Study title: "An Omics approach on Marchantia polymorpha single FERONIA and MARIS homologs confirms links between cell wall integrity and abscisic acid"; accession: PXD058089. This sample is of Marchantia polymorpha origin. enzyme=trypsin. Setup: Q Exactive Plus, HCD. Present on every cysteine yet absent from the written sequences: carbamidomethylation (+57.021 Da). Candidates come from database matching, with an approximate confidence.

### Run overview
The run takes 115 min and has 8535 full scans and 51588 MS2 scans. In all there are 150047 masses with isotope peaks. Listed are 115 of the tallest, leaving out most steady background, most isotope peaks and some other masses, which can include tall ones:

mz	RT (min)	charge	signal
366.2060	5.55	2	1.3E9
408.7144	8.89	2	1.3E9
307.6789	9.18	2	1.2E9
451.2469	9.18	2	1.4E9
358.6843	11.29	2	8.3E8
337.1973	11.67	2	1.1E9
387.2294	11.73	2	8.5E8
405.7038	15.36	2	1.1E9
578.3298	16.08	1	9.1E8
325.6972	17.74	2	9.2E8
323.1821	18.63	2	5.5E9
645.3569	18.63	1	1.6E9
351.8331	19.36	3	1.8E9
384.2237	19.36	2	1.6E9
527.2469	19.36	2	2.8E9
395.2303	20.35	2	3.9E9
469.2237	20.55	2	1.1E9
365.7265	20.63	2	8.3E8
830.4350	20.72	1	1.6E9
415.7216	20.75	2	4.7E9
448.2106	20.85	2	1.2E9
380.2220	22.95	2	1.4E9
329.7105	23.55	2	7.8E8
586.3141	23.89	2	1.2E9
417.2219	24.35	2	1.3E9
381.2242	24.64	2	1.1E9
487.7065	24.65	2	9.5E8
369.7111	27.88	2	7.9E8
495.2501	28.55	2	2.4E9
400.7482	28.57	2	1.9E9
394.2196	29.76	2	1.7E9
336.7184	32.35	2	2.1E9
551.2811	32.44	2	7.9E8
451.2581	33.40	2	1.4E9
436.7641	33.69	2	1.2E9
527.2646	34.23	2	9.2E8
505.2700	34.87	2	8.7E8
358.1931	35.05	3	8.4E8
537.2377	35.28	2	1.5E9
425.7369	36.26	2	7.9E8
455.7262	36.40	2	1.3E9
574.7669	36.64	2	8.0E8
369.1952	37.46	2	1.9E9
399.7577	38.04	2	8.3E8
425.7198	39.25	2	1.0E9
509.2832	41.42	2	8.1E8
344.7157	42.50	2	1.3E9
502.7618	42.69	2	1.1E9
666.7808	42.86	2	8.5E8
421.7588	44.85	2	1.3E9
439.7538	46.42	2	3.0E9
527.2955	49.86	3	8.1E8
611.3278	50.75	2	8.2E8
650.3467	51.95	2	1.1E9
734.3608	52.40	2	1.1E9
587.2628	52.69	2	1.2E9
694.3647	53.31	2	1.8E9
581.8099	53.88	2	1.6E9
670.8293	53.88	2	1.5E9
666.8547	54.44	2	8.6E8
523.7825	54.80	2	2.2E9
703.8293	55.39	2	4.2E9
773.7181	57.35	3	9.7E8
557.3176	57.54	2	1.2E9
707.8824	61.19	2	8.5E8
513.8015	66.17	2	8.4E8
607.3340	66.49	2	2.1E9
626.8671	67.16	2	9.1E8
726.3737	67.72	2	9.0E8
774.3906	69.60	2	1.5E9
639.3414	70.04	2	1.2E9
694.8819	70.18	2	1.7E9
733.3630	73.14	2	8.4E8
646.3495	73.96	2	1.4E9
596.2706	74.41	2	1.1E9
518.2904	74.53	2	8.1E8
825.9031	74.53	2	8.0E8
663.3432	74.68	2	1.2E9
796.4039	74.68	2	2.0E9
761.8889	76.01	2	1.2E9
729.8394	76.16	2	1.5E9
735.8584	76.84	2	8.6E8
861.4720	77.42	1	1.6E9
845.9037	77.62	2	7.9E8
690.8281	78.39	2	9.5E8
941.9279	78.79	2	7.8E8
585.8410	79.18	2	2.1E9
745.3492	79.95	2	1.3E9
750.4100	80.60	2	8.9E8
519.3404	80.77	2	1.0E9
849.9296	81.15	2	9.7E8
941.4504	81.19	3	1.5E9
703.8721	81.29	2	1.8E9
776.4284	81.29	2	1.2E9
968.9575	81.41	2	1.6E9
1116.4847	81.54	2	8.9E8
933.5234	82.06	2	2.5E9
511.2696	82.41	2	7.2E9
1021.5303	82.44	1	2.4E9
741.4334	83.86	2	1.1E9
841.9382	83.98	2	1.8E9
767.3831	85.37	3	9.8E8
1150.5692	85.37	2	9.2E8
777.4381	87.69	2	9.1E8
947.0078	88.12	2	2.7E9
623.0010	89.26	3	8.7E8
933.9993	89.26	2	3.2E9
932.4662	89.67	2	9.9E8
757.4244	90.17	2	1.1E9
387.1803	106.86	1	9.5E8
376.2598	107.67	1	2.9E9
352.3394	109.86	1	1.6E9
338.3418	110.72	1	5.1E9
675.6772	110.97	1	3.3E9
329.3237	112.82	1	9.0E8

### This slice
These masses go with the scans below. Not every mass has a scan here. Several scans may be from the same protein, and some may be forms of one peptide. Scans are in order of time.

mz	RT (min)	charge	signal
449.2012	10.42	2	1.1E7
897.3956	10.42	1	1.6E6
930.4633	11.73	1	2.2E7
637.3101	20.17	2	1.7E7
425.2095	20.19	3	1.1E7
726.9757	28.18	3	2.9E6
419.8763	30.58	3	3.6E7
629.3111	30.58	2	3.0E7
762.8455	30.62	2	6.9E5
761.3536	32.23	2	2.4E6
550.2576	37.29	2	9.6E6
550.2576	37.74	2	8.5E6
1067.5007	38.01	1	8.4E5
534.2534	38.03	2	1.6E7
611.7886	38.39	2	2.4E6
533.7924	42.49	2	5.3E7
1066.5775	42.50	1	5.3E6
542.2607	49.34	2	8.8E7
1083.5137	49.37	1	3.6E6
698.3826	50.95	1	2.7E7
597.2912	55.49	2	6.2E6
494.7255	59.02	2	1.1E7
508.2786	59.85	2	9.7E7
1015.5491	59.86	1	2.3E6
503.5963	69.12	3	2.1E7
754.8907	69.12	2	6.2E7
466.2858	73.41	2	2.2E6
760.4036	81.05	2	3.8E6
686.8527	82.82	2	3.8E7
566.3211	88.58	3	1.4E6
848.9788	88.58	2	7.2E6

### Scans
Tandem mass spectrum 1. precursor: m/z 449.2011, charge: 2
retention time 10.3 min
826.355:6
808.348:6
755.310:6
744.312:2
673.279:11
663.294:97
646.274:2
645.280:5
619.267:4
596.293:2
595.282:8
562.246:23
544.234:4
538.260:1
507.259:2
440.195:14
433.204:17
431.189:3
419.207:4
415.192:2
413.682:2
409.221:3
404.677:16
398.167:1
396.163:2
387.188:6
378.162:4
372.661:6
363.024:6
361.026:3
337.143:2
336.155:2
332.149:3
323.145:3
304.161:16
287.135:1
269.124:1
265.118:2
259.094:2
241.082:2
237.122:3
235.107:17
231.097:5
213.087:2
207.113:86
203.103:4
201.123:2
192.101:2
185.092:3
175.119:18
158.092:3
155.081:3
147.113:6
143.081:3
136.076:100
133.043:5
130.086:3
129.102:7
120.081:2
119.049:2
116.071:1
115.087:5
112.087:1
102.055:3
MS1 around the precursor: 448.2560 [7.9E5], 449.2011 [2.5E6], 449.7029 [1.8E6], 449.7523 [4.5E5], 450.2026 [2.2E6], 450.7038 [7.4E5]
Ion assignments: 175.119 (y1 +R), 304.161 (y2 +E), 433.204 (y3 +E), 562.246 (y4 +E), 663.294 (y5 +T), 332.149 (y5 2+), 826.355 (y6 +Y), 413.682 (y6 2+), 235.107 (b2 +AY), 336.155 (b3 +T), 158.092 (y1-NH3), 287.135 (y2-NH3), 415.192 (y3-H2O), 544.234 (y4-H2O), 645.280 (y5-H2O), 323.145 (y5-H2O 2+), 808.348 (y6-H2O), 404.677 (y6-H2O 2+), 207.113 (a2), 440.195 (precursor-H2O 2+), 203.103 (internal TE-CO), 213.087 (internal TE-H2O), 231.097 (internal TE), 237.122 (internal YT-CO), 241.082 (internal EE-H2O), 259.094 (internal EE), 265.118 (internal YT), 102.055 (immonium E), 112.087 (immonium R-NH3), 136.076 (immonium Y)
Hits:
1) AYTEEER, fairly high

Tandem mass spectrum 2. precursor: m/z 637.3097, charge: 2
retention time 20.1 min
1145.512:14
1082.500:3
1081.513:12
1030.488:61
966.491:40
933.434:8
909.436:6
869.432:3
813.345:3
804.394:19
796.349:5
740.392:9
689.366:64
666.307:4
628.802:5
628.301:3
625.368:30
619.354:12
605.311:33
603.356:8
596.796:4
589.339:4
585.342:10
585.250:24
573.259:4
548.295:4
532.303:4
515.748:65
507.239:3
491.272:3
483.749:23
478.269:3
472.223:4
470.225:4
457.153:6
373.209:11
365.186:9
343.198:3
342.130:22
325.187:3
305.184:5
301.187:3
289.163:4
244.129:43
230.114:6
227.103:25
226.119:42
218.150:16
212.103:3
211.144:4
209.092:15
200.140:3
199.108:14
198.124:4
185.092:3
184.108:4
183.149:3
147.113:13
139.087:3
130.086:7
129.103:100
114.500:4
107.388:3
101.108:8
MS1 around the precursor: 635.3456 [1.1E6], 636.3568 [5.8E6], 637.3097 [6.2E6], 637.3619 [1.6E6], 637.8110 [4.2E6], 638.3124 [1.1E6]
Ion assignments: 147.113 (y1 +K), 218.150 (y2 +A), 365.186 (y3 +M(ox)), 478.269 (y4 +L), 689.366 (y6 +PN), 804.394 (y7 +D), 933.434 (y8 +E), 1030.488 (y9 +P), 515.748 (y9 2+), 1145.512 (y10 +D), 573.259 (y10 2+), 244.129 (b2 +KD), 470.225 (b4 +PE), 585.250 (b5 +D), 796.349 (b7 +PN), 909.436 (b8 +L), 129.103 (y1-H2O), 130.086 (y1-NH3), 200.140 (y2-H2O), 301.187 (y3-CH4SO), 625.368 (y6-CH4SO), 740.392 (y7-CH4SO), 869.432 (y8-CH4SO), 966.491 (y9-CH4SO), 483.749 (y9-CH4SO 2+), 507.239 (y9-NH3 2+), 1081.513 (y10-CH4SO), 226.119 (b2-H2O), 227.103 (b2-NH3), 101.108 (a1), 605.311 (precursor-CH4SO 2+), 628.301 (precursor-H2O 2+), 184.108 (internal PN-CO), 212.103 (internal PN), 325.187 (internal PNL), 342.130 (internal DPE), 457.153 (internal DPED), 472.223 (internal PNLM(ox)), 666.307 (internal PEDPNL), 628.802 (precursor-H2O 2+ iso1)
Hits:
1) KDPEDPNLM(ox)AK, high
Source protein: Glutamate decarboxylase (Mp_5g24130, A0AAF6BLQ4)

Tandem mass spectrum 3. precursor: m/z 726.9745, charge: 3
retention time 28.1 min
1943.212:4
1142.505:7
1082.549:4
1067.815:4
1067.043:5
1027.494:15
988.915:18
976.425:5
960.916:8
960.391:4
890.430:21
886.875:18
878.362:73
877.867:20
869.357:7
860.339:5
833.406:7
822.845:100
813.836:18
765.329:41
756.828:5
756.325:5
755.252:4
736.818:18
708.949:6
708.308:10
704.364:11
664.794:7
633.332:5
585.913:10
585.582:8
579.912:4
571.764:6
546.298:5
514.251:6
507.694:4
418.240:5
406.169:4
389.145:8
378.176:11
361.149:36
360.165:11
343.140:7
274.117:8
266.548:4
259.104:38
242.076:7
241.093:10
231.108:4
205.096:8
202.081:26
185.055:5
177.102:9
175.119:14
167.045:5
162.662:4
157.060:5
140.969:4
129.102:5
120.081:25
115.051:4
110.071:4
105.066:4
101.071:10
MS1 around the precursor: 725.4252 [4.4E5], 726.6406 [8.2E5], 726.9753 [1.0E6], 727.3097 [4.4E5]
Ion assignments: 175.119 (y1 +R), 418.240 (y4 +AAT), 546.298 (y5 +Q), 633.332 (y6 +S), 704.364 (y7 +A), 833.406 (y8 +E), 890.430 (y9 +G), 1027.494 (y10 +H), 514.251 (y10 2+), 1142.505 (y11 +D), 571.764 (y11 2+), 664.794 (y13 2+ +GE), 708.308 (y14 2+ +S), 736.818 (y15 2+ +G), 765.329 (y16 2+ +G), 822.845 (y17 2+ +N(deam)), 886.875 (y18 2+ +Q), 960.391 (y19 2+ +F), 988.915 (y20 2+ +G), 202.081 (b2 +SN), 259.104 (b3 +G), 406.169 (b4 +F), 756.325 (y16-H2O 2+), 756.828 (y16-NH3 2+), 813.836 (y17-H2O 2+), 877.867 (y18-H2O 2+), 878.362 (y18-NH3 2+), 185.055 (b2-NH3), 241.093 (b3-H2O), 242.076 (b3-NH3), 389.145 (b4-NH3), 231.108 (a3), 378.176 (a4), 115.051 (internal GG), 177.102 (internal GF-CO), 205.096 (internal GF), 101.071 (immonium Q), 110.071 (immonium H), 120.081 (immonium F)
Hits:
1) SNGFQN(deam)GGSGEDHGEASQAATR picked at isotope +1, fairly high
Source protein: RING-type E3 ubiquitin transferase (AXG93_2294s1180, A0A176WGY8)

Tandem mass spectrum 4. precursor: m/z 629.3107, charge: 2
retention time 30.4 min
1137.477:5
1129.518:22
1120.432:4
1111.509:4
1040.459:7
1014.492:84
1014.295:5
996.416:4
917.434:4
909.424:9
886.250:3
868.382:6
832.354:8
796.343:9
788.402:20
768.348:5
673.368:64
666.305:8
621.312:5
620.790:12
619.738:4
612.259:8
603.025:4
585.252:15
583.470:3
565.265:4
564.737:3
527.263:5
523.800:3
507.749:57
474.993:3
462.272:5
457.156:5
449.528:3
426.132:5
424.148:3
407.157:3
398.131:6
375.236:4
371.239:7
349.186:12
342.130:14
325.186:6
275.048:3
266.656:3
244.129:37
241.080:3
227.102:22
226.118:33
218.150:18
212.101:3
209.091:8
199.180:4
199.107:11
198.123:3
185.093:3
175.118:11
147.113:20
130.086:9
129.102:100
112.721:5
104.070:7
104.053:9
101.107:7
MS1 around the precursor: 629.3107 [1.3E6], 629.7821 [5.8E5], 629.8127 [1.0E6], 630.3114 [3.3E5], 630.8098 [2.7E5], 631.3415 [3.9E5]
Against scan 2, the neutral mass is about 16.00 Da lighter. Recurring here: that scan's b2, b5, b7, b8, y1 and y2. Shifted by that mass: scan 2's y3 to 349.186, y4 to 462.272, y6 to 673.368, y7 to 788.402, y8 to 917.434.
Ion assignments: 147.113 (y1 +K), 218.150 (y2 +A), 349.186 (y3 +M), 462.272 (y4 +L), 673.368 (y6 +PN), 788.402 (y7 +D), 917.434 (y8 +E), 1014.492 (y9 +P), 507.749 (y9 2+), 1129.518 (y10 +D), 565.265 (y10 2+), 244.129 (b2 +KD), 585.252 (b5 +PED), 796.343 (b7 +PN), 909.424 (b8 +L), 1040.459 (b9 +M), 1111.509 (b10 +A), 129.102 (y1-H2O), 130.086 (y1-NH3), 226.118 (b2-H2O), 227.102 (b2-NH3), 101.107 (a1), 768.348 (a7), 620.790 (precursor-NH3 2+), 212.101 (internal PN), 325.186 (internal PNL), 342.130 (internal DPE), 457.156 (internal DPED), 527.263 (internal PNLMA), 666.305 (internal PEDPNL), 104.053 (immonium M)
Hits:
1) KDPEDPNLMAK, high
Source protein: Glutamate decarboxylase (Mp_5g24130, A0AAF6BLQ4)

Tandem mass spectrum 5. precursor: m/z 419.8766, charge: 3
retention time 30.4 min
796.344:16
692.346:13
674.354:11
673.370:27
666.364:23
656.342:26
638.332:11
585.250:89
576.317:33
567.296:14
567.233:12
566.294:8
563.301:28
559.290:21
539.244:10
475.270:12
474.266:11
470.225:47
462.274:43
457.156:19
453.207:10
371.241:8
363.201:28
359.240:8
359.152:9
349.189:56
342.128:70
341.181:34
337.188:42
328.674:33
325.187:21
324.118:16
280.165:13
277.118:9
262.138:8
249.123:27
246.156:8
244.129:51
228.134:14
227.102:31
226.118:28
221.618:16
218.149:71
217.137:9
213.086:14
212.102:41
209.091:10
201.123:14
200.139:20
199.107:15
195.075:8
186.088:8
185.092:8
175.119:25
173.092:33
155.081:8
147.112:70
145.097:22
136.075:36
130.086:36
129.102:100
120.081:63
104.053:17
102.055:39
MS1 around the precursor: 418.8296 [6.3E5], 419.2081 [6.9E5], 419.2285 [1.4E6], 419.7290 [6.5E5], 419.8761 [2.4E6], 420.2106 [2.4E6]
The same neutral mass as scan 4, at another charge and at about the same time. Shared peaks include scan 4's b2, b5, b7, y1, y2, y3, y4 and y6.
Ion assignments: 147.112 (y1 +K), 218.149 (y2 +A), 349.189 (y3 +M), 462.274 (y4 +L), 576.317 (y5 +N), 673.370 (y6 +P), 337.188 (y6 2+), 244.129 (b2 +KD), 341.181 (b3 +P), 470.225 (b4 +E), 585.250 (b5 +D), 796.344 (b7 +PN), 129.102 (y1-H2O), 130.086 (y1-NH3), 200.139 (y2-H2O), 201.123 (y2-NH3), 559.290 (y5-NH3), 656.342 (y6-NH3), 328.674 (y6-NH3 2+), 226.118 (b2-H2O), 227.102 (b2-NH3), 185.092 (internal DP-CO), 212.102 (internal PN), 213.086 (internal DP), 228.134 (internal NL), 324.118 (internal DPE-H2O), 325.187 (internal PNL), 342.128 (internal DPE), 457.156 (internal DPED), 102.055 (immonium E), 104.053 (immonium M)
Hits:
1) KDPEDPNLMAK, high
Source protein: Glutamate decarboxylase (Mp_5g24130, A0AAF6BLQ4)

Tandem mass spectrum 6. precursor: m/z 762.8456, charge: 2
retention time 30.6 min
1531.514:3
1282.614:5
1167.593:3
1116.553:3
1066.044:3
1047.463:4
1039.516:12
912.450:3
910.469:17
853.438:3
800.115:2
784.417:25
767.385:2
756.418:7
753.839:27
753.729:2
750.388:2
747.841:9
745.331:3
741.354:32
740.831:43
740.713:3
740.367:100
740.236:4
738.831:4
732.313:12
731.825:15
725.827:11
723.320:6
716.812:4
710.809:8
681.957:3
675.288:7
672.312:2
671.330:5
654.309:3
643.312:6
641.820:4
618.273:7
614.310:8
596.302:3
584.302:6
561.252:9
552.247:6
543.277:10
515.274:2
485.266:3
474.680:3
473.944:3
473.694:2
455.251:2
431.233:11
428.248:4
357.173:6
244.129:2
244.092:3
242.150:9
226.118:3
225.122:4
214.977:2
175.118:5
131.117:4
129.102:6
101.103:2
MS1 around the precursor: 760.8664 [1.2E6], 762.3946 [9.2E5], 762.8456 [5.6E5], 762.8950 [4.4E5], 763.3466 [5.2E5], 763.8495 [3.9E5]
Ion assignments: -
Hits: no reliable match

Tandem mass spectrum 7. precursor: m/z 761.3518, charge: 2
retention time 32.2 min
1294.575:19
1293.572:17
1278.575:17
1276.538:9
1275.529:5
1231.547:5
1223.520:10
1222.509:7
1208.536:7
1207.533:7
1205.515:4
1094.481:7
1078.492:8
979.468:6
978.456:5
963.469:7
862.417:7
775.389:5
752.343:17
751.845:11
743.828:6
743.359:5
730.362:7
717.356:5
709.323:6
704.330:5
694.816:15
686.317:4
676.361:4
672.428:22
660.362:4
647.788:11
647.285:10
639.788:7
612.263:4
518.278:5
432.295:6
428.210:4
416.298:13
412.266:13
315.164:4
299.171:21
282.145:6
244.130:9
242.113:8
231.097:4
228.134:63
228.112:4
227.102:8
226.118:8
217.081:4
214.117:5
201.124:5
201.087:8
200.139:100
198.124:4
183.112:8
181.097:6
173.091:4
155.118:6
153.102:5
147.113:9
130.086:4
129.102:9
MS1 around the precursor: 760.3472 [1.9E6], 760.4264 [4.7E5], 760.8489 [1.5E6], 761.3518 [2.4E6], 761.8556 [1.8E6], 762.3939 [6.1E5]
Ion assignments: -
Hits: unidentified

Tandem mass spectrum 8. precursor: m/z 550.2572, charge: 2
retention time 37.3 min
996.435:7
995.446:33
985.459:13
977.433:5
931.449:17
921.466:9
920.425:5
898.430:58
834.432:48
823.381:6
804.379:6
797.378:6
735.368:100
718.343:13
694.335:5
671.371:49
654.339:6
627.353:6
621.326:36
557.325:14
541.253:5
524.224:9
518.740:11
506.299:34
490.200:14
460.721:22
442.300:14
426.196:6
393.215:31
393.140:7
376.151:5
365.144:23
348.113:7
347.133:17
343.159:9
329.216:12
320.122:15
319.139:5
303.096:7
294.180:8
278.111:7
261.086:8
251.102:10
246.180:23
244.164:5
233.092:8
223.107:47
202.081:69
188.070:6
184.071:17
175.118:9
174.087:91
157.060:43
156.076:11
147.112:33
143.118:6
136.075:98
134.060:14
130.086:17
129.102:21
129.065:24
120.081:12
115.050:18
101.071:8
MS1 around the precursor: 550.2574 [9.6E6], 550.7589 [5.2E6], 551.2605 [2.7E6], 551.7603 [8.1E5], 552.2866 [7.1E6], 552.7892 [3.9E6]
Ion assignments: 147.112 (y1 +K), 246.180 (y2 +V), 393.215 (y3 +M(ox)), 506.299 (y4 +L), 621.326 (y5 +D), 735.368 (y6 +N), 898.430 (y7 +Y), 985.459 (y8 +S), 202.081 (b2 +NS), 365.144 (b3 +Y), 129.102 (y1-H2O), 130.086 (y1-NH3), 329.216 (y3-CH4SO), 442.300 (y4-CH4SO), 557.325 (y5-CH4SO), 671.371 (y6-CH4SO), 718.343 (y6-NH3), 834.432 (y7-CH4SO), 921.466 (y8-CH4SO), 184.071 (b2-H2O), 347.133 (b3-H2O), 174.087 (a2), 541.253 (precursor-H2O 2+), 223.107 (internal SY-CO), 233.092 (internal SY-H2O), 251.102 (internal SY), 278.111 (internal YN), 343.159 (internal NDL), 376.151 (internal DLM(ox)), 393.140 (internal YND), 136.075 (immonium Y)
Hits:
1) NSYNDLM(ox)VK, high
Source protein: Glutamate decarboxylase (Mp_5g24130, A0AAF6BLQ4)

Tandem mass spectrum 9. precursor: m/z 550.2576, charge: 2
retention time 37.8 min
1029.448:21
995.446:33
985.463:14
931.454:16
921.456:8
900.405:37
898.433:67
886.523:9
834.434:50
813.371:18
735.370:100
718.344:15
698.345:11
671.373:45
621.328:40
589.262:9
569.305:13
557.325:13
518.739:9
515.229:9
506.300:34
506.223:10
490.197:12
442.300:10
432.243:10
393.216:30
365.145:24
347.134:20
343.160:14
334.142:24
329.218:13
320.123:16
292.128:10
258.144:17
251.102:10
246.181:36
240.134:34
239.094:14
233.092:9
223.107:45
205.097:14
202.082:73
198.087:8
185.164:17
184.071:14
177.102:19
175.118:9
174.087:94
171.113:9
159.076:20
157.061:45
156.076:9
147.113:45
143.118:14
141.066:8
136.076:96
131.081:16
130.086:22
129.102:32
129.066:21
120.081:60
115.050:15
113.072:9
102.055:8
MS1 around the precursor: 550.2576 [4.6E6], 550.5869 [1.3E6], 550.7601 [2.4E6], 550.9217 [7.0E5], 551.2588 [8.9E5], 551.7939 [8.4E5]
The same precursor as scan 8. The peaks in common include scan 8's y1, y2, y3, y4, y5, y6, y7 and y8.
Ion assignments: 147.113 (y1 +K), 246.181 (y2 +V), 393.216 (y3 +M(ox)), 506.300 (y4 +L), 621.328 (y5 +D), 735.370 (y6 +N), 898.433 (y7 +Y), 985.463 (y8 +S), 202.082 (b2 +NS), 365.145 (b3 +Y), 129.102 (y1-H2O), 130.086 (y1-NH3), 329.218 (y3-CH4SO), 442.300 (y4-CH4SO), 557.325 (y5-CH4SO), 671.373 (y6-CH4SO), 718.344 (y6-NH3), 834.434 (y7-CH4SO), 184.071 (b2-H2O), 347.134 (b3-H2O), 174.087 (a2), 223.107 (internal SY-CO), 233.092 (internal SY-H2O), 251.102 (internal SY), 343.160 (internal NDL), 490.197 (internal NDLM(ox)), 506.223 (internal YNDL), 136.076 (immonium Y)
Hits:
1) NSYNDLM(ox)VK, high
Source protein: Glutamate decarboxylase (Mp_5g24130, A0AAF6BLQ4)

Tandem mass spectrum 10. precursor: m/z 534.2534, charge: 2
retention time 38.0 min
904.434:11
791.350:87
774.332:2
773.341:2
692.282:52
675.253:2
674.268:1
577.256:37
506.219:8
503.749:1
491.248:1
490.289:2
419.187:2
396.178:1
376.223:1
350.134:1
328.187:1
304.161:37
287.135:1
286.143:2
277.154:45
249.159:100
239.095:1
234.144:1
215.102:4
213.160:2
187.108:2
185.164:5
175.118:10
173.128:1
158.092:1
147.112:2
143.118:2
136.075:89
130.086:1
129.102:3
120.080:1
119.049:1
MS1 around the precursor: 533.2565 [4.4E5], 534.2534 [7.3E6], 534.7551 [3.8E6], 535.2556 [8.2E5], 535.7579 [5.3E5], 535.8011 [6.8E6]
Ion assignments: 175.118 (y1 +R), 304.161 (y2 +E), 419.187 (y3 +D), 506.219 (y4 +S), 577.256 (y5 +A), 692.282 (y6 +D), 791.350 (y7 +V), 396.178 (y7 2+), 904.434 (y8 +L), 277.154 (b2 +YL), 376.223 (b3 +V), 491.248 (b4 +D), 158.092 (y1-NH3), 287.135 (y2-NH3), 674.268 (y6-H2O), 675.253 (y6-NH3), 773.341 (y7-H2O), 249.159 (a2), 185.164 (internal LV-CO), 187.108 (internal VD-CO), 213.160 (internal LV), 215.102 (internal VD), 328.187 (internal LVD), 136.075 (immonium Y)
Hits:
1) YLVDASDER, high
Source protein: RING-type E3 ubiquitin transferase (AXG93_2294s1180, A0A176WGY8)

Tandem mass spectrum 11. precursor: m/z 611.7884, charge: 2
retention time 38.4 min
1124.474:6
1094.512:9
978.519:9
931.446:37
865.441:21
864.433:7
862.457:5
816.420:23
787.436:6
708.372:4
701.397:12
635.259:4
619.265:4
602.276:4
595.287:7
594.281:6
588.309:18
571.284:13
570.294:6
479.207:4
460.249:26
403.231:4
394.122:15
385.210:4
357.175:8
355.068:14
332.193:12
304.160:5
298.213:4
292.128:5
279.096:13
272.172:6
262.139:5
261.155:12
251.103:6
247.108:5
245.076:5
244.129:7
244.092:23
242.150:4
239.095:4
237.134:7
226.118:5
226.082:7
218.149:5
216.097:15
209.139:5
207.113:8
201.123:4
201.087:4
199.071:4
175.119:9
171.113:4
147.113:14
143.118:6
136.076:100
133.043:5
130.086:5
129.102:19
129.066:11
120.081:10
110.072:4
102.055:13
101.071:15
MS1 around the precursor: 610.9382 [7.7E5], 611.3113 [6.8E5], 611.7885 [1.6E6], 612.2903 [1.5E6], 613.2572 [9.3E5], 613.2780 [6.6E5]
Ion assignments: 147.113 (y1 +K), 261.155 (y2 +N), 332.193 (y3 +A), 403.231 (y4 +A), 460.249 (y5 +G), 588.309 (y6 +Q), 701.397 (y7 +I), 816.420 (y8 +D), 931.446 (y9 +D), 1094.512 (y10 +Y), 129.066 (b2 +GA), 292.128 (b3 +Y), 635.259 (b6 +DDI), 129.102 (y1-H2O), 130.086 (y1-NH3), 244.129 (y2-NH3), 571.284 (y6-NH3), 101.071 (a2), 242.150 (internal IQ), 251.103 (internal YD-CO), 279.096 (internal YD), 357.175 (internal DIQ), 394.122 (internal YDD), 136.076 (immonium Y)
Hits:
1) GAYDDIQGAANK, high
Source protein: Glutamate decarboxylase (Mp_5g24130, A0AAF6BLQ4)

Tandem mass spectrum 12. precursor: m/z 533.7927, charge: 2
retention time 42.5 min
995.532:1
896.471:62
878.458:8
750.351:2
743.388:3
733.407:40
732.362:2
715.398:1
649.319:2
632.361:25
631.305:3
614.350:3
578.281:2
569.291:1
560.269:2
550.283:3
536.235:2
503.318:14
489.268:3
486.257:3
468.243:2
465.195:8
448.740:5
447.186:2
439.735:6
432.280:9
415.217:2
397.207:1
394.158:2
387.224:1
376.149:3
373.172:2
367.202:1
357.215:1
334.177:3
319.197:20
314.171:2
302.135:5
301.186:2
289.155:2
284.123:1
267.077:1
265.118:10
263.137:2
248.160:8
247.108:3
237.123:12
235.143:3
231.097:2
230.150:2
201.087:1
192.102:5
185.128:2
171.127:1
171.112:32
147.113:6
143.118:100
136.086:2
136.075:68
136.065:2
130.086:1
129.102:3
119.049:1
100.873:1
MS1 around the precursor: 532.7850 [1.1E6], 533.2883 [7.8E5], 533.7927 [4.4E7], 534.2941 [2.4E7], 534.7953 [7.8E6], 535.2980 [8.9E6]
Ion assignments: 147.113 (y1 +K), 248.160 (y2 +T), 319.197 (y3 +A), 432.280 (y4 +I), 503.318 (y5 +A), 632.361 (y6 +E), 733.407 (y7 +T), 896.471 (y8 +Y), 448.740 (y8 2+), 995.532 (y9 +V), 171.112 (b2 +AV), 334.177 (b3 +Y), 129.102 (y1-H2O), 130.086 (y1-NH3), 230.150 (y2-H2O), 301.186 (y3-H2O), 614.350 (y6-H2O), 715.398 (y7-H2O), 878.458 (y8-H2O), 439.735 (y8-H2O 2+), 489.268 (y9-H2O 2+), 143.118 (a2), 185.128 (internal AI), 201.087 (internal EA), 231.097 (internal TE), 235.143 (internal VY-CO), 237.123 (internal YT-CO), 247.108 (internal YT-H2O), 263.137 (internal VY), 265.118 (internal YT), 284.123 (internal TEA-H2O), 302.135 (internal TEA), 314.171 (internal EAI), 357.215 (internal AIAT), 376.149 (internal YTE-H2O), 394.158 (internal YTE), 415.217 (internal TEAI), 465.195 (internal YTEA), 136.075 (immonium Y)
Hits:
1) AVYTEAIATK, high
Source protein: Glutamate decarboxylase (Mp_5g24130, A0AAF6BLQ4)

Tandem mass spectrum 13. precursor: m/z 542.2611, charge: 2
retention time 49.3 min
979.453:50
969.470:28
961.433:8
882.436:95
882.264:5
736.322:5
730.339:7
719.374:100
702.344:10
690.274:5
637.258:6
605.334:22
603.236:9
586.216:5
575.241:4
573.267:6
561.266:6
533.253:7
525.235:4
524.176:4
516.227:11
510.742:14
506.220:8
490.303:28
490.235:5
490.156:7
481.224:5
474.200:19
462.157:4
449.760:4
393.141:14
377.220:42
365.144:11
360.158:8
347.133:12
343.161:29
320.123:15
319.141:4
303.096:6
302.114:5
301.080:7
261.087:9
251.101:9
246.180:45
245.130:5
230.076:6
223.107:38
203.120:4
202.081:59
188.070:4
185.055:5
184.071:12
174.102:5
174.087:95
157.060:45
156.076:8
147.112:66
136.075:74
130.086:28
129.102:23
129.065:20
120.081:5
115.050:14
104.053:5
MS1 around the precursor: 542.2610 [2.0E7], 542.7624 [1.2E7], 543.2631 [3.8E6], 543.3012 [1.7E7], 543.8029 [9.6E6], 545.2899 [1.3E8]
Against scan 8, this peptide measures about 15.99 Da lighter. Shared peaks include that scan's b2, b3, y1 and y2. Shifted by that mass: that scan's y3 to 377.220, y4 to 490.303, y5 to 605.334, y6 to 719.374, y7 to 882.436.
Ion assignments: 147.112 (y1 +K), 246.180 (y2 +V), 377.220 (y3 +M), 490.303 (y4 +L), 605.334 (y5 +D), 719.374 (y6 +N), 882.436 (y7 +Y), 969.470 (y8 +S), 202.081 (b2 +NS), 365.144 (b3 +Y), 129.102 (y1-H2O), 130.086 (y1-NH3), 702.344 (y6-NH3), 184.071 (b2-H2O), 185.055 (b2-NH3), 347.133 (b3-H2O), 462.157 (b4-NH3), 690.274 (b6-NH3), 174.087 (a2), 533.253 (precursor-H2O 2+), 223.107 (internal SY-CO), 230.076 (internal ND), 245.130 (internal LM), 251.101 (internal SY), 343.161 (internal NDL), 360.158 (internal DLM), 393.141 (internal YND), 474.200 (internal NDLM), 506.220 (internal YNDL), 104.053 (immonium M), 136.075 (immonium Y)
Hits:
1) NSYNDLMVK, high
Source protein: Glutamate decarboxylase (Mp_5g24130, A0AAF6BLQ4)

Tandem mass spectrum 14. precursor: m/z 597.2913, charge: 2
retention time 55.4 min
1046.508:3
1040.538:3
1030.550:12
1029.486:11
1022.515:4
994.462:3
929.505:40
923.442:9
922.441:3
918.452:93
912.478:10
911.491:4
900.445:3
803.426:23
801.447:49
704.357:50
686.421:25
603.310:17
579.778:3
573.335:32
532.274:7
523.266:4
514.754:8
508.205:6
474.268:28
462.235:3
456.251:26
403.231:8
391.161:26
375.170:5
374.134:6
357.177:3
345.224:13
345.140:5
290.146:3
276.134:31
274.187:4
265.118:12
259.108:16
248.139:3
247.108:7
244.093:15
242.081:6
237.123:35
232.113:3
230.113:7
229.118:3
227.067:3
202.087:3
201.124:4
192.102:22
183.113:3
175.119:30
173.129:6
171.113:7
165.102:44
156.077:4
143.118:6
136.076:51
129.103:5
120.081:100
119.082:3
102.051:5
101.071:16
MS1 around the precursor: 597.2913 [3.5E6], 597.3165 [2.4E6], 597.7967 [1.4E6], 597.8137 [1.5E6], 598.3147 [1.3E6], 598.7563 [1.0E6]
Ion assignments: 175.119 (y1 +R), 290.146 (y2 +D), 403.231 (y3 +I), 532.274 (y4 +E), 603.310 (y5 +A), 704.357 (y6 +T), 803.426 (y7 +V), 918.452 (y8 +D), 1046.508 (y9 +Q), 276.134 (b2 +FQ), 391.161 (b3 +D), 900.445 (y8-H2O), 1029.486 (y9-NH3), 514.754 (y9-H2O 2+), 259.108 (b2-NH3), 374.134 (b3-NH3), 248.139 (a2), 173.129 (internal VT-CO), 183.113 (internal VT-H2O), 201.124 (internal VT), 229.118 (internal ID), 244.093 (internal QD), 101.071 (immonium Q), 120.081 (immonium F)
Hits:
1) FQDVTAEIDR, high
Source protein: RING-type E3 ubiquitin transferase (AXG93_2294s1180, A0A176WGY8)
Likely interfering peptide: YTQDLVEAVR [z=2] - 265.118 (b2), 274.187 (y2), 345.224 (y3), 474.268 (y4), 508.205 (b4), 573.335 (y5), 686.421 (y6), 801.447 (y7), 929.505 (y8), 1030.550 (y9)

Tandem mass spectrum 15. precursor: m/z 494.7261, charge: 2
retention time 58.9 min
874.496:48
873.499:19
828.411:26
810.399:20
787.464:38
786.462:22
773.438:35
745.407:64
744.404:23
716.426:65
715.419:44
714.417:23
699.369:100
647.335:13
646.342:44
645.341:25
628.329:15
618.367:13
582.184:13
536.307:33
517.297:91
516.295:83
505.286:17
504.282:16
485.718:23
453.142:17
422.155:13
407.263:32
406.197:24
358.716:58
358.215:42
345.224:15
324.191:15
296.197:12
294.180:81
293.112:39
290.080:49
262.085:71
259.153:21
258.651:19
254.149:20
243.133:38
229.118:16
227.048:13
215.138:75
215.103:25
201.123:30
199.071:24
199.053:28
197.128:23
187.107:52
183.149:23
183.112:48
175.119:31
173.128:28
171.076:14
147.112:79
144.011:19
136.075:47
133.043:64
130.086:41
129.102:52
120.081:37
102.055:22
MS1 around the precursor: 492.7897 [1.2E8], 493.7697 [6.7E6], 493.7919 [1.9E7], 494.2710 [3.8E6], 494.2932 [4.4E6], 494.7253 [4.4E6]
Ion assignments: 147.112 (y1 +K), 294.180 (y2 +F), 407.263 (y3 +L), 536.307 (y4 +E), 699.369 (y5 +Y), 828.411 (y6 +E), 290.080 (b2 +CE), 453.142 (b3 +Y), 582.184 (b4 +E), 129.102 (y1-H2O), 130.086 (y1-NH3), 810.399 (y6-H2O), 406.197 (y6-NH3 2+), 133.043 (a1), 262.085 (a2), 485.718 (precursor-H2O 2+), 422.155 (internal EYE), 102.055 (immonium E), 120.081 (immonium F), 136.075 (immonium Y)
Hits:
1) CEYELFK, high
Source protein: Glutamate decarboxylase (Mp_5g24130, A0AAF6BLQ4)

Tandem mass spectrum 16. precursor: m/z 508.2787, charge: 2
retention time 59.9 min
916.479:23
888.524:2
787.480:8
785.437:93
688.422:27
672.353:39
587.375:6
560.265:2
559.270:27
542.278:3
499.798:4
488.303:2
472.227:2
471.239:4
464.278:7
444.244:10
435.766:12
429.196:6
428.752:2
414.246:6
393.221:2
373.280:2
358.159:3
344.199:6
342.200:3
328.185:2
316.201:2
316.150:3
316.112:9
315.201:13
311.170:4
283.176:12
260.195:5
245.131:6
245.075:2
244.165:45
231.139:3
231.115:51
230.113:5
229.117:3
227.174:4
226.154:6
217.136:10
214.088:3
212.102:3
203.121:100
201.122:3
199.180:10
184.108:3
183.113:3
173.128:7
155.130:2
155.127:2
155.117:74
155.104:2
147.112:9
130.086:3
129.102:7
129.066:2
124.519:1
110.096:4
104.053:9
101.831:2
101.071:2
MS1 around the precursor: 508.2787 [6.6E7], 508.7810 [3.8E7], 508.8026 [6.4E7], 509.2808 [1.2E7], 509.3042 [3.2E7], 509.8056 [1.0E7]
Ion assignments: 147.112 (y1 +K), 244.165 (y2 +P), 315.201 (y3 +A), 444.244 (y4 +E), 559.270 (y5 +D), 672.353 (y6 +I), 785.437 (y7 +L), 393.221 (y7 2+), 916.479 (y8 +M), 231.115 (b2 +VM), 344.199 (b3 +L), 129.102 (y1-H2O), 130.086 (y1-NH3), 226.154 (y2-H2O), 203.121 (a2), 316.201 (a3), 199.180 (internal LI-CO), 201.122 (internal ID-CO), 217.136 (internal ML-CO), 227.174 (internal LI), 229.117 (internal ID), 245.075 (internal DE), 245.131 (internal ML), 316.112 (internal DEA), 342.200 (internal LID), 358.159 (internal IDE), 429.196 (internal IDEA), 104.053 (immonium M)
Hits:
1) VMLIDEAPK, high
Source protein: Glutamate decarboxylase (Mp_5g24130, A0AAF6BLQ4)
Likely interfering peptide: AGTVTVDIIK [z=2] - 129.066 (b2), 230.113 (b3), 260.195 (y2), 373.280 (y3), 488.303 (y4), 587.375 (y5), 688.422 (y6)

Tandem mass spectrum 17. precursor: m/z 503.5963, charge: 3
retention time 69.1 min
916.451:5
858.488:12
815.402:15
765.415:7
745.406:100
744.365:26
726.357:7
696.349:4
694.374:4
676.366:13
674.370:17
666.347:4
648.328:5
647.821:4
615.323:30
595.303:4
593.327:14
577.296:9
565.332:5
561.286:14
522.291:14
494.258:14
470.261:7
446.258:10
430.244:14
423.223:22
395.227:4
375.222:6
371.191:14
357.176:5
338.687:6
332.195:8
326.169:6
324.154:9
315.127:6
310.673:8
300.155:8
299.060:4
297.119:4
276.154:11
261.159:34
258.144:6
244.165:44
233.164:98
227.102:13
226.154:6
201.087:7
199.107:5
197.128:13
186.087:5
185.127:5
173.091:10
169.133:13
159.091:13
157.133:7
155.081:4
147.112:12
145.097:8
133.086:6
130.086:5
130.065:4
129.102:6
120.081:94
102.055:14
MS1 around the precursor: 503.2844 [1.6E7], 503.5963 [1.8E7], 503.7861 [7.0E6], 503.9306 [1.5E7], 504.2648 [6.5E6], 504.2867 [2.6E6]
Ion assignments: 147.112 (y1 +K), 244.165 (y2 +P), 430.244 (y3 +W), 615.323 (y5 +GQ), 744.365 (y6 +E), 815.402 (y7 +A), 916.451 (y8 +T), 197.128 (b2 +VP), 423.223 (b4 +PE), 522.291 (b5 +V), 593.327 (b6 +A), 694.374 (b7 +T), 765.415 (b8 +A), 129.102 (y1-H2O), 130.086 (y1-NH3), 226.154 (y2-H2O), 726.357 (y6-H2O), 647.821 (y12-H2O 2+), 696.349 (y13-H2O 2+), 676.366 (b7-H2O), 169.133 (a2), 395.227 (a4), 565.332 (a6), 297.119 (internal EGQ-H2O), 300.155 (internal EVA), 315.127 (internal EGQ), 324.154 (internal PPE), 326.169 (internal PEV), 494.258 (internal PPEVA), 595.303 (internal PPEVAT), 102.055 (immonium E), 159.091 (immonium W), 648.328 (y12-H2O 2+ iso1)
Hits:
1) VPPEVATAEGQWPK, high
Source protein: Glutamate decarboxylase (Mp_5g24130, A0AAF6BLQ4)
Likely interfering peptide: FLAIDAVEK [z=2] - 261.159 (b2), 276.154 (y2), 332.195 (b3), 375.222 (y3), 446.258 (y4), 561.286 (y5), 674.370 (y6), 745.406 (y7), 858.488 (y8)

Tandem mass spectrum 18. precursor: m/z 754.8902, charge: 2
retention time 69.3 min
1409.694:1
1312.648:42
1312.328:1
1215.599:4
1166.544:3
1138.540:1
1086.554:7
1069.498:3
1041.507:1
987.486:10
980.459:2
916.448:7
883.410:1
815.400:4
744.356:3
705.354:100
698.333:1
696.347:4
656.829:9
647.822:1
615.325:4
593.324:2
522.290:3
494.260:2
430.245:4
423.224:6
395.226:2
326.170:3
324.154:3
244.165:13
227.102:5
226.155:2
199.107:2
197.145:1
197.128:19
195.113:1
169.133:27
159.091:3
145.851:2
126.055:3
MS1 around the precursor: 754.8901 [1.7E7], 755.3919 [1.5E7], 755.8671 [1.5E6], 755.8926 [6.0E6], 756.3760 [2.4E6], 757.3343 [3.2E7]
The same neutral mass as scan 17, at another charge and at about the same time. Recurring here: that scan's b4, b5, b6, y2, y3, y5, y7 and y8.
Ion assignments: 244.165 (y2 +PK), 430.245 (y3 +W), 615.325 (y5 +GQ), 815.400 (y7 +AE), 916.448 (y8 +T), 987.486 (y9 +A), 1086.554 (y10 +V), 1215.599 (y11 +E), 1312.648 (y12 +P), 656.829 (y12 2+), 1409.694 (y13 +P), 705.354 (y13 2+), 197.128 (b2 +VP), 423.224 (b4 +PE), 522.290 (b5 +V), 593.324 (b6 +A), 226.155 (y2-H2O), 647.822 (y12-H2O 2+), 696.347 (y13-H2O 2+), 169.133 (a2), 395.226 (a4), 195.113 (internal PP), 199.107 (internal PE-CO), 227.102 (internal PE), 324.154 (internal PPE), 326.170 (internal PEV), 494.260 (internal PPEVA), 159.091 (immonium W)
Hits:
1) VPPEVATAEGQWPK, high
Source protein: Glutamate decarboxylase (Mp_5g24130, A0AAF6BLQ4)

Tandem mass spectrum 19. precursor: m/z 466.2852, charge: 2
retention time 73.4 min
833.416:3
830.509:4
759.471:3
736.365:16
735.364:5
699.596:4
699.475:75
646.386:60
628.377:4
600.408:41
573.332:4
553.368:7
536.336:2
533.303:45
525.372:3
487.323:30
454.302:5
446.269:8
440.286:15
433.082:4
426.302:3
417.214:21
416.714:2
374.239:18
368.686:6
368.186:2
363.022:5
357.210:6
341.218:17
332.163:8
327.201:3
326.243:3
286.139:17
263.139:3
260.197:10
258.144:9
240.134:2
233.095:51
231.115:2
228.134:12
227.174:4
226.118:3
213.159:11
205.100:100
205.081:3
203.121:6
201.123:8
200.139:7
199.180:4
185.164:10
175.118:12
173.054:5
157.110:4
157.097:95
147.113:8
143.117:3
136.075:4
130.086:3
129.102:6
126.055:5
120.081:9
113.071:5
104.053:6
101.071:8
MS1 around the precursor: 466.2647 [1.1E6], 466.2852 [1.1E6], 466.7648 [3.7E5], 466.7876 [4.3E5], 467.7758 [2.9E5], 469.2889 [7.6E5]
Ion assignments: 147.113 (y1 +K), 260.197 (y2 +I), 374.239 (y3 +N), 487.323 (y4 +L), 600.408 (y5 +I), 699.475 (y6 +V), 830.509 (y7 +M), 233.095 (b2 +TM), 332.163 (b3 +V), 129.102 (y1-H2O), 130.086 (y1-NH3), 357.210 (y3-NH3), 205.100 (a2), 185.164 (internal VI-CO), 199.180 (internal IL-CO), 200.139 (internal LN-CO), 203.121 (internal MV-CO), 213.159 (internal VI), 227.174 (internal IL), 228.134 (internal LN), 231.115 (internal MV), 326.243 (internal VIL), 341.218 (internal ILN), 440.286 (internal VILN), 454.302 (internal ILNI), 104.053 (immonium M)
Hits:
1) TMVILNIK, high
Source protein: Glutamate decarboxylase (Mp_5g24130, A0AAF6BLQ4)
Likely interfering peptide: DGILSSLAR [z=2] - 173.054 (b2), 175.118 (y1), 286.139 (b3), 446.269 (y4), 533.303 (y5), 646.386 (y6), 759.471 (y7)

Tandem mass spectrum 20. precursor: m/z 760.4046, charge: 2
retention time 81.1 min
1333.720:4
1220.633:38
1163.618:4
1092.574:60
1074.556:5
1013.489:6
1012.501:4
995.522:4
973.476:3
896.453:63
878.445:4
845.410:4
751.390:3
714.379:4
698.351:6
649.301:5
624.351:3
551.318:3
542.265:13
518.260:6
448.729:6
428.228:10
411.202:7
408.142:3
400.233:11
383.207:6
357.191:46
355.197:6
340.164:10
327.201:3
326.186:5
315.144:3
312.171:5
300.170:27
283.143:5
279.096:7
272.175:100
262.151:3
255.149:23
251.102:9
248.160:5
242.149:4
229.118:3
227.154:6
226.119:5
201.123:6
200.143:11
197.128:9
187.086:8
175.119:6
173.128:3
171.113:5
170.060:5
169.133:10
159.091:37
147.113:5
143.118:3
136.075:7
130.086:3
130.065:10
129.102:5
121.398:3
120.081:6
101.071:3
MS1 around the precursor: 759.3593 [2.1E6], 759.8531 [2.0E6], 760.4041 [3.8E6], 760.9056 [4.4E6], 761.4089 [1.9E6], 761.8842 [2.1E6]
Ion assignments: 147.113 (y1 +K), 248.160 (y2 +T), 542.265 (y4 +YM), 698.351 (y6 +GV), 896.453 (y8 +PT), 448.729 (y8 2+), 995.522 (y9 +V), 1092.574 (y10 +P), 1163.618 (y11 +A), 1220.633 (y12 +G), 1333.720 (y13 +I), 300.170 (b2 +WI), 357.191 (b3 +G), 428.228 (b4 +A), 624.351 (b6 +PV), 129.102 (y1-H2O), 130.086 (y1-NH3), 878.445 (y8-H2O), 1074.556 (y10-H2O), 272.175 (a2), 400.233 (a4), 751.390 (precursor-H2O 2+), 143.118 (internal IG-CO), 169.133 (internal PV-CO), 171.113 (internal IG), 197.128 (internal PV), 226.119 (internal GAP), 242.149 (internal IGA), 355.197 (internal VPTG), 518.260 (internal PTGVY), 551.318 (internal PVPTGV), 649.301 (internal PTGVYM), 136.075 (immonium Y), 159.091 (immonium W)
Hits:
1) WIGAPVPTGVYMTK, high
Source protein: Glutamate decarboxylase (Mp_5g24130, A0AAF6BLQ4)

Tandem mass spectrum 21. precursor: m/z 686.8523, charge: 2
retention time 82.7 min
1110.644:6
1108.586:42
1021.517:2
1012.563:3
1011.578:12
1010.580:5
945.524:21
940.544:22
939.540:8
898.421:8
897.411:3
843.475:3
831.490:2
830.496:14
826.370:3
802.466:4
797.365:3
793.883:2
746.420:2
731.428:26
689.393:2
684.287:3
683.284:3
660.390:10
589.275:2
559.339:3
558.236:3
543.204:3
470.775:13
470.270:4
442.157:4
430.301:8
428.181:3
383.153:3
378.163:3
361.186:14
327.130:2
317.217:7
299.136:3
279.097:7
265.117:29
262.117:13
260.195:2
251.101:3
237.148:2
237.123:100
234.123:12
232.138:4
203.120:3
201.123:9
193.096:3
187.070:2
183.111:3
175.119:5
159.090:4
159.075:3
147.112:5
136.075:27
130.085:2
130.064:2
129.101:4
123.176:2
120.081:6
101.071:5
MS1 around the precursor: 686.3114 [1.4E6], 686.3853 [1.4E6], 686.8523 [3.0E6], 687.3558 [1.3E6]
Ion assignments: 147.112 (y1 +K), 260.195 (y2 +L), 317.217 (y3 +G), 430.301 (y4 +L), 559.339 (y5 +E), 660.390 (y6 +T), 731.428 (y7 +A), 830.496 (y8 +V), 945.524 (y9 +D), 1108.586 (y10 +Y), 265.117 (b2 +TY), 428.181 (b3 +Y), 543.204 (b4 +D), 129.101 (y1-H2O), 130.085 (y1-NH3), 237.123 (a2), 251.101 (internal YD-CO), 279.097 (internal YD), 299.136 (internal YY-CO), 327.130 (internal YY), 378.163 (internal YDV), 442.157 (internal YYD), 136.075 (immonium Y)
Hits:
1) TYYDVATELGLK, high
Source protein: Glutamate decarboxylase (Mp_5g24130, A0AAF6BLQ4)

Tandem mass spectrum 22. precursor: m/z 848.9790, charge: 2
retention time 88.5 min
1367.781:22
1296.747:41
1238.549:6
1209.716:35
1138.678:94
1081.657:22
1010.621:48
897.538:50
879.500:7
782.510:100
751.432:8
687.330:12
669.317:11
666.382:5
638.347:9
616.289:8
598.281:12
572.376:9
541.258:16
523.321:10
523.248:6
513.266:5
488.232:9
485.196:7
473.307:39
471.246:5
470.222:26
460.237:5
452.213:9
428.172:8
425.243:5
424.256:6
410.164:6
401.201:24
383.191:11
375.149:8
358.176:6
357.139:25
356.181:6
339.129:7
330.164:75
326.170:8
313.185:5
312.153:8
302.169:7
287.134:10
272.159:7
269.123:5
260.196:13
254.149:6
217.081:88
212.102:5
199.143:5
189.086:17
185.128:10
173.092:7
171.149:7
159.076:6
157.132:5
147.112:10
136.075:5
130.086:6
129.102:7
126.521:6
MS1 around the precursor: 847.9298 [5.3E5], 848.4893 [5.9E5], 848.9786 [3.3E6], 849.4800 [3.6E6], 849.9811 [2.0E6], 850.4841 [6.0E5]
Ion assignments: 147.112 (y1 +K), 260.196 (y2 +L), 473.307 (y4 +NV), 572.376 (y5 +V), 782.510 (y7 +PL), 897.538 (y8 +D), 1010.621 (y9 +I), 1081.657 (y10 +A), 1138.678 (y11 +G), 1209.716 (y12 +A), 1296.747 (y13 +S), 1367.781 (y14 +A), 217.081 (b2 +SE), 330.164 (b3 +I), 401.201 (b4 +A), 488.232 (b5 +S), 616.289 (b7 +AG), 687.330 (b8 +A), 129.102 (y1-H2O), 130.086 (y1-NH3), 312.153 (b3-H2O), 383.191 (b4-H2O), 470.222 (b5-H2O), 541.258 (b6-H2O), 598.281 (b7-H2O), 669.317 (b8-H2O), 189.086 (a2), 302.169 (a3), 460.237 (a5), 157.132 (internal IA-CO), 159.076 (internal AS), 185.128 (internal IA), 254.149 (internal IAS-H2O), 272.159 (internal IAS), 287.134 (internal ASAG), 313.185 (internal VNV), 326.170 (internal IDP), 424.256 (internal PLVN), 523.321 (internal PLVNV)
Hits:
1) SEIASAGAIDPLVNVLK, high
Source protein: RING-type E3 ubiquitin transferase (AXG93_2294s1180, A0A176WGY8)

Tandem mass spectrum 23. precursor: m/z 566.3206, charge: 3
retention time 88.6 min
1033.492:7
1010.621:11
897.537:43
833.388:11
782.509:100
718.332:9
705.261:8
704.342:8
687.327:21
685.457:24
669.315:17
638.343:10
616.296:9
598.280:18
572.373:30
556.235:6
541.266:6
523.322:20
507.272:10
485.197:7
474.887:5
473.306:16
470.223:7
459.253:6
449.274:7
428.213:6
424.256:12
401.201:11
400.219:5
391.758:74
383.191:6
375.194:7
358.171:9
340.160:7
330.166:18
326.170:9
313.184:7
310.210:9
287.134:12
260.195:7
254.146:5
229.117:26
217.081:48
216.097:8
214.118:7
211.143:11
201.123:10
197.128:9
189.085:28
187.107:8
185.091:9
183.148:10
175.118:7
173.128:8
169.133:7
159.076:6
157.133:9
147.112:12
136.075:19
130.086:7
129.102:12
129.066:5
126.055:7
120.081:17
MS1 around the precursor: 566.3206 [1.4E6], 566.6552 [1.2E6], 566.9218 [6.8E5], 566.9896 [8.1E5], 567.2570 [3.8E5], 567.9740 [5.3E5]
The same neutral mass as scan 22, at another charge and at about the same time. Recurring here: scan 22's b8, y1, y2, y4, y5, y7, y8 and y9.
Ion assignments: 147.112 (y1 +K), 260.195 (y2 +L), 473.306 (y4 +NV), 572.373 (y5 +V), 685.457 (y6 +L), 782.509 (y7 +P), 391.758 (y7 2+), 897.537 (y8 +D), 449.274 (y8 2+), 1010.621 (y9 +I), 217.081 (b2 +SE), 330.166 (b3 +I), 401.201 (b4 +A), 616.296 (b7 +SAG), 687.327 (b8 +A), 129.102 (y1-H2O), 130.086 (y1-NH3), 383.191 (b4-H2O), 470.223 (b5-H2O), 598.280 (b7-H2O), 669.315 (b8-H2O), 189.085 (a2), 129.066 (internal AG), 159.076 (internal AS), 183.148 (internal PL-CO), 201.123 (internal ID-CO), 211.143 (internal PL), 214.118 (internal VN), 216.097 (internal SAG), 229.117 (internal ID), 287.134 (internal ASAG), 310.210 (internal PLV), 313.184 (internal VNV), 326.170 (internal IDP), 424.256 (internal PLVN), 523.322 (internal PLVNV)
Hits:
1) SEIASAGAIDPLVNVLK, high
Source protein: RING-type E3 ubiquitin transferase (AXG93_2294s1180, A0A176WGY8)

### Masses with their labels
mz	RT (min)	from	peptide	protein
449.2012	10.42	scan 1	AYTEEER	-
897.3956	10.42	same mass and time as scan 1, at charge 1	AYTEEER	-
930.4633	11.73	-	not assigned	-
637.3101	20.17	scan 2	KDPEDPNLM(ox)AK	Glutamate decarboxylase (A0AAF6BLQ4)
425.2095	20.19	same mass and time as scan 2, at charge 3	KDPEDPNLM(ox)AK	Glutamate decarboxylase (A0AAF6BLQ4)
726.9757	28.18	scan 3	SNGFQN(deam)GGSGEDHGEASQAATR picked at isotope +1	RING-type E3 ubiquitin transferase (A0A176WGY8)
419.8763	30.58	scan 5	KDPEDPNLMAK	Glutamate decarboxylase (A0AAF6BLQ4)
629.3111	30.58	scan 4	KDPEDPNLMAK	Glutamate decarboxylase (A0AAF6BLQ4)
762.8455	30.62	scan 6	not assigned	-
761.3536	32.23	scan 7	not assigned	-
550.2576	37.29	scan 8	NSYNDLM(ox)VK	Glutamate decarboxylase (A0AAF6BLQ4)
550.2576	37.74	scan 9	NSYNDLM(ox)VK	Glutamate decarboxylase (A0AAF6BLQ4)
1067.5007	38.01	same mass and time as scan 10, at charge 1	YLVDASDER	RING-type E3 ubiquitin transferase (A0A176WGY8)
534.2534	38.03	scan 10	YLVDASDER	RING-type E3 ubiquitin transferase (A0A176WGY8)
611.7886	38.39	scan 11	GAYDDIQGAANK	Glutamate decarboxylase (A0AAF6BLQ4)
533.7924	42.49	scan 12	AVYTEAIATK	Glutamate decarboxylase (A0AAF6BLQ4)
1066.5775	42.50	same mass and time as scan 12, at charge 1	AVYTEAIATK	Glutamate decarboxylase (A0AAF6BLQ4)
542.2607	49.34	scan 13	NSYNDLMVK	Glutamate decarboxylase (A0AAF6BLQ4)
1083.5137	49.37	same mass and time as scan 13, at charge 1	NSYNDLMVK	Glutamate decarboxylase (A0AAF6BLQ4)
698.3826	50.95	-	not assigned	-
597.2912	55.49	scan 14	FQDVTAEIDR	RING-type E3 ubiquitin transferase (A0A176WGY8)
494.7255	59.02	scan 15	CEYELFK	Glutamate decarboxylase (A0AAF6BLQ4)
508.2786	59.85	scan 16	VMLIDEAPK	Glutamate decarboxylase (A0AAF6BLQ4)
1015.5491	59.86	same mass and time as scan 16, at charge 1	VMLIDEAPK	Glutamate decarboxylase (A0AAF6BLQ4)
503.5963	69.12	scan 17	VPPEVATAEGQWPK	Glutamate decarboxylase (A0AAF6BLQ4)
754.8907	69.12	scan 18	VPPEVATAEGQWPK	Glutamate decarboxylase (A0AAF6BLQ4)
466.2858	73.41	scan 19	TMVILNIK	Glutamate decarboxylase (A0AAF6BLQ4)
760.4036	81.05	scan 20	WIGAPVPTGVYMTK	Glutamate decarboxylase (A0AAF6BLQ4)
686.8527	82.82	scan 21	TYYDVATELGLK	Glutamate decarboxylase (A0AAF6BLQ4)
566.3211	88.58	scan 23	SEIASAGAIDPLVNVLK	RING-type E3 ubiquitin transferase (A0A176WGY8)
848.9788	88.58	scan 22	SEIASAGAIDPLVNVLK	RING-type E3 ubiquitin transferase (A0A176WGY8)

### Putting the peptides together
- Scans 2, 4, 5, 8, 9, 11, 12, 13, 15, 16, 17, 18, 19, 20 and 21: 10 peptides of Glutamate decarboxylase (Mp_5g24130, A0AAF6BLQ4). These scans cover residues 86-92, 190-200, 235-243, 291-324, 365-376, 468-481 and 521-539 of its 651 residues.
- Scans 3, 10, 14, 22 and 23: 4 peptides of RING-type E3 ubiquitin transferase (AXG93_2294s1180, A0A176WGY8). These scans cover residues 100-109, 141-149, 394-415 and 637-653 of its 853 residues.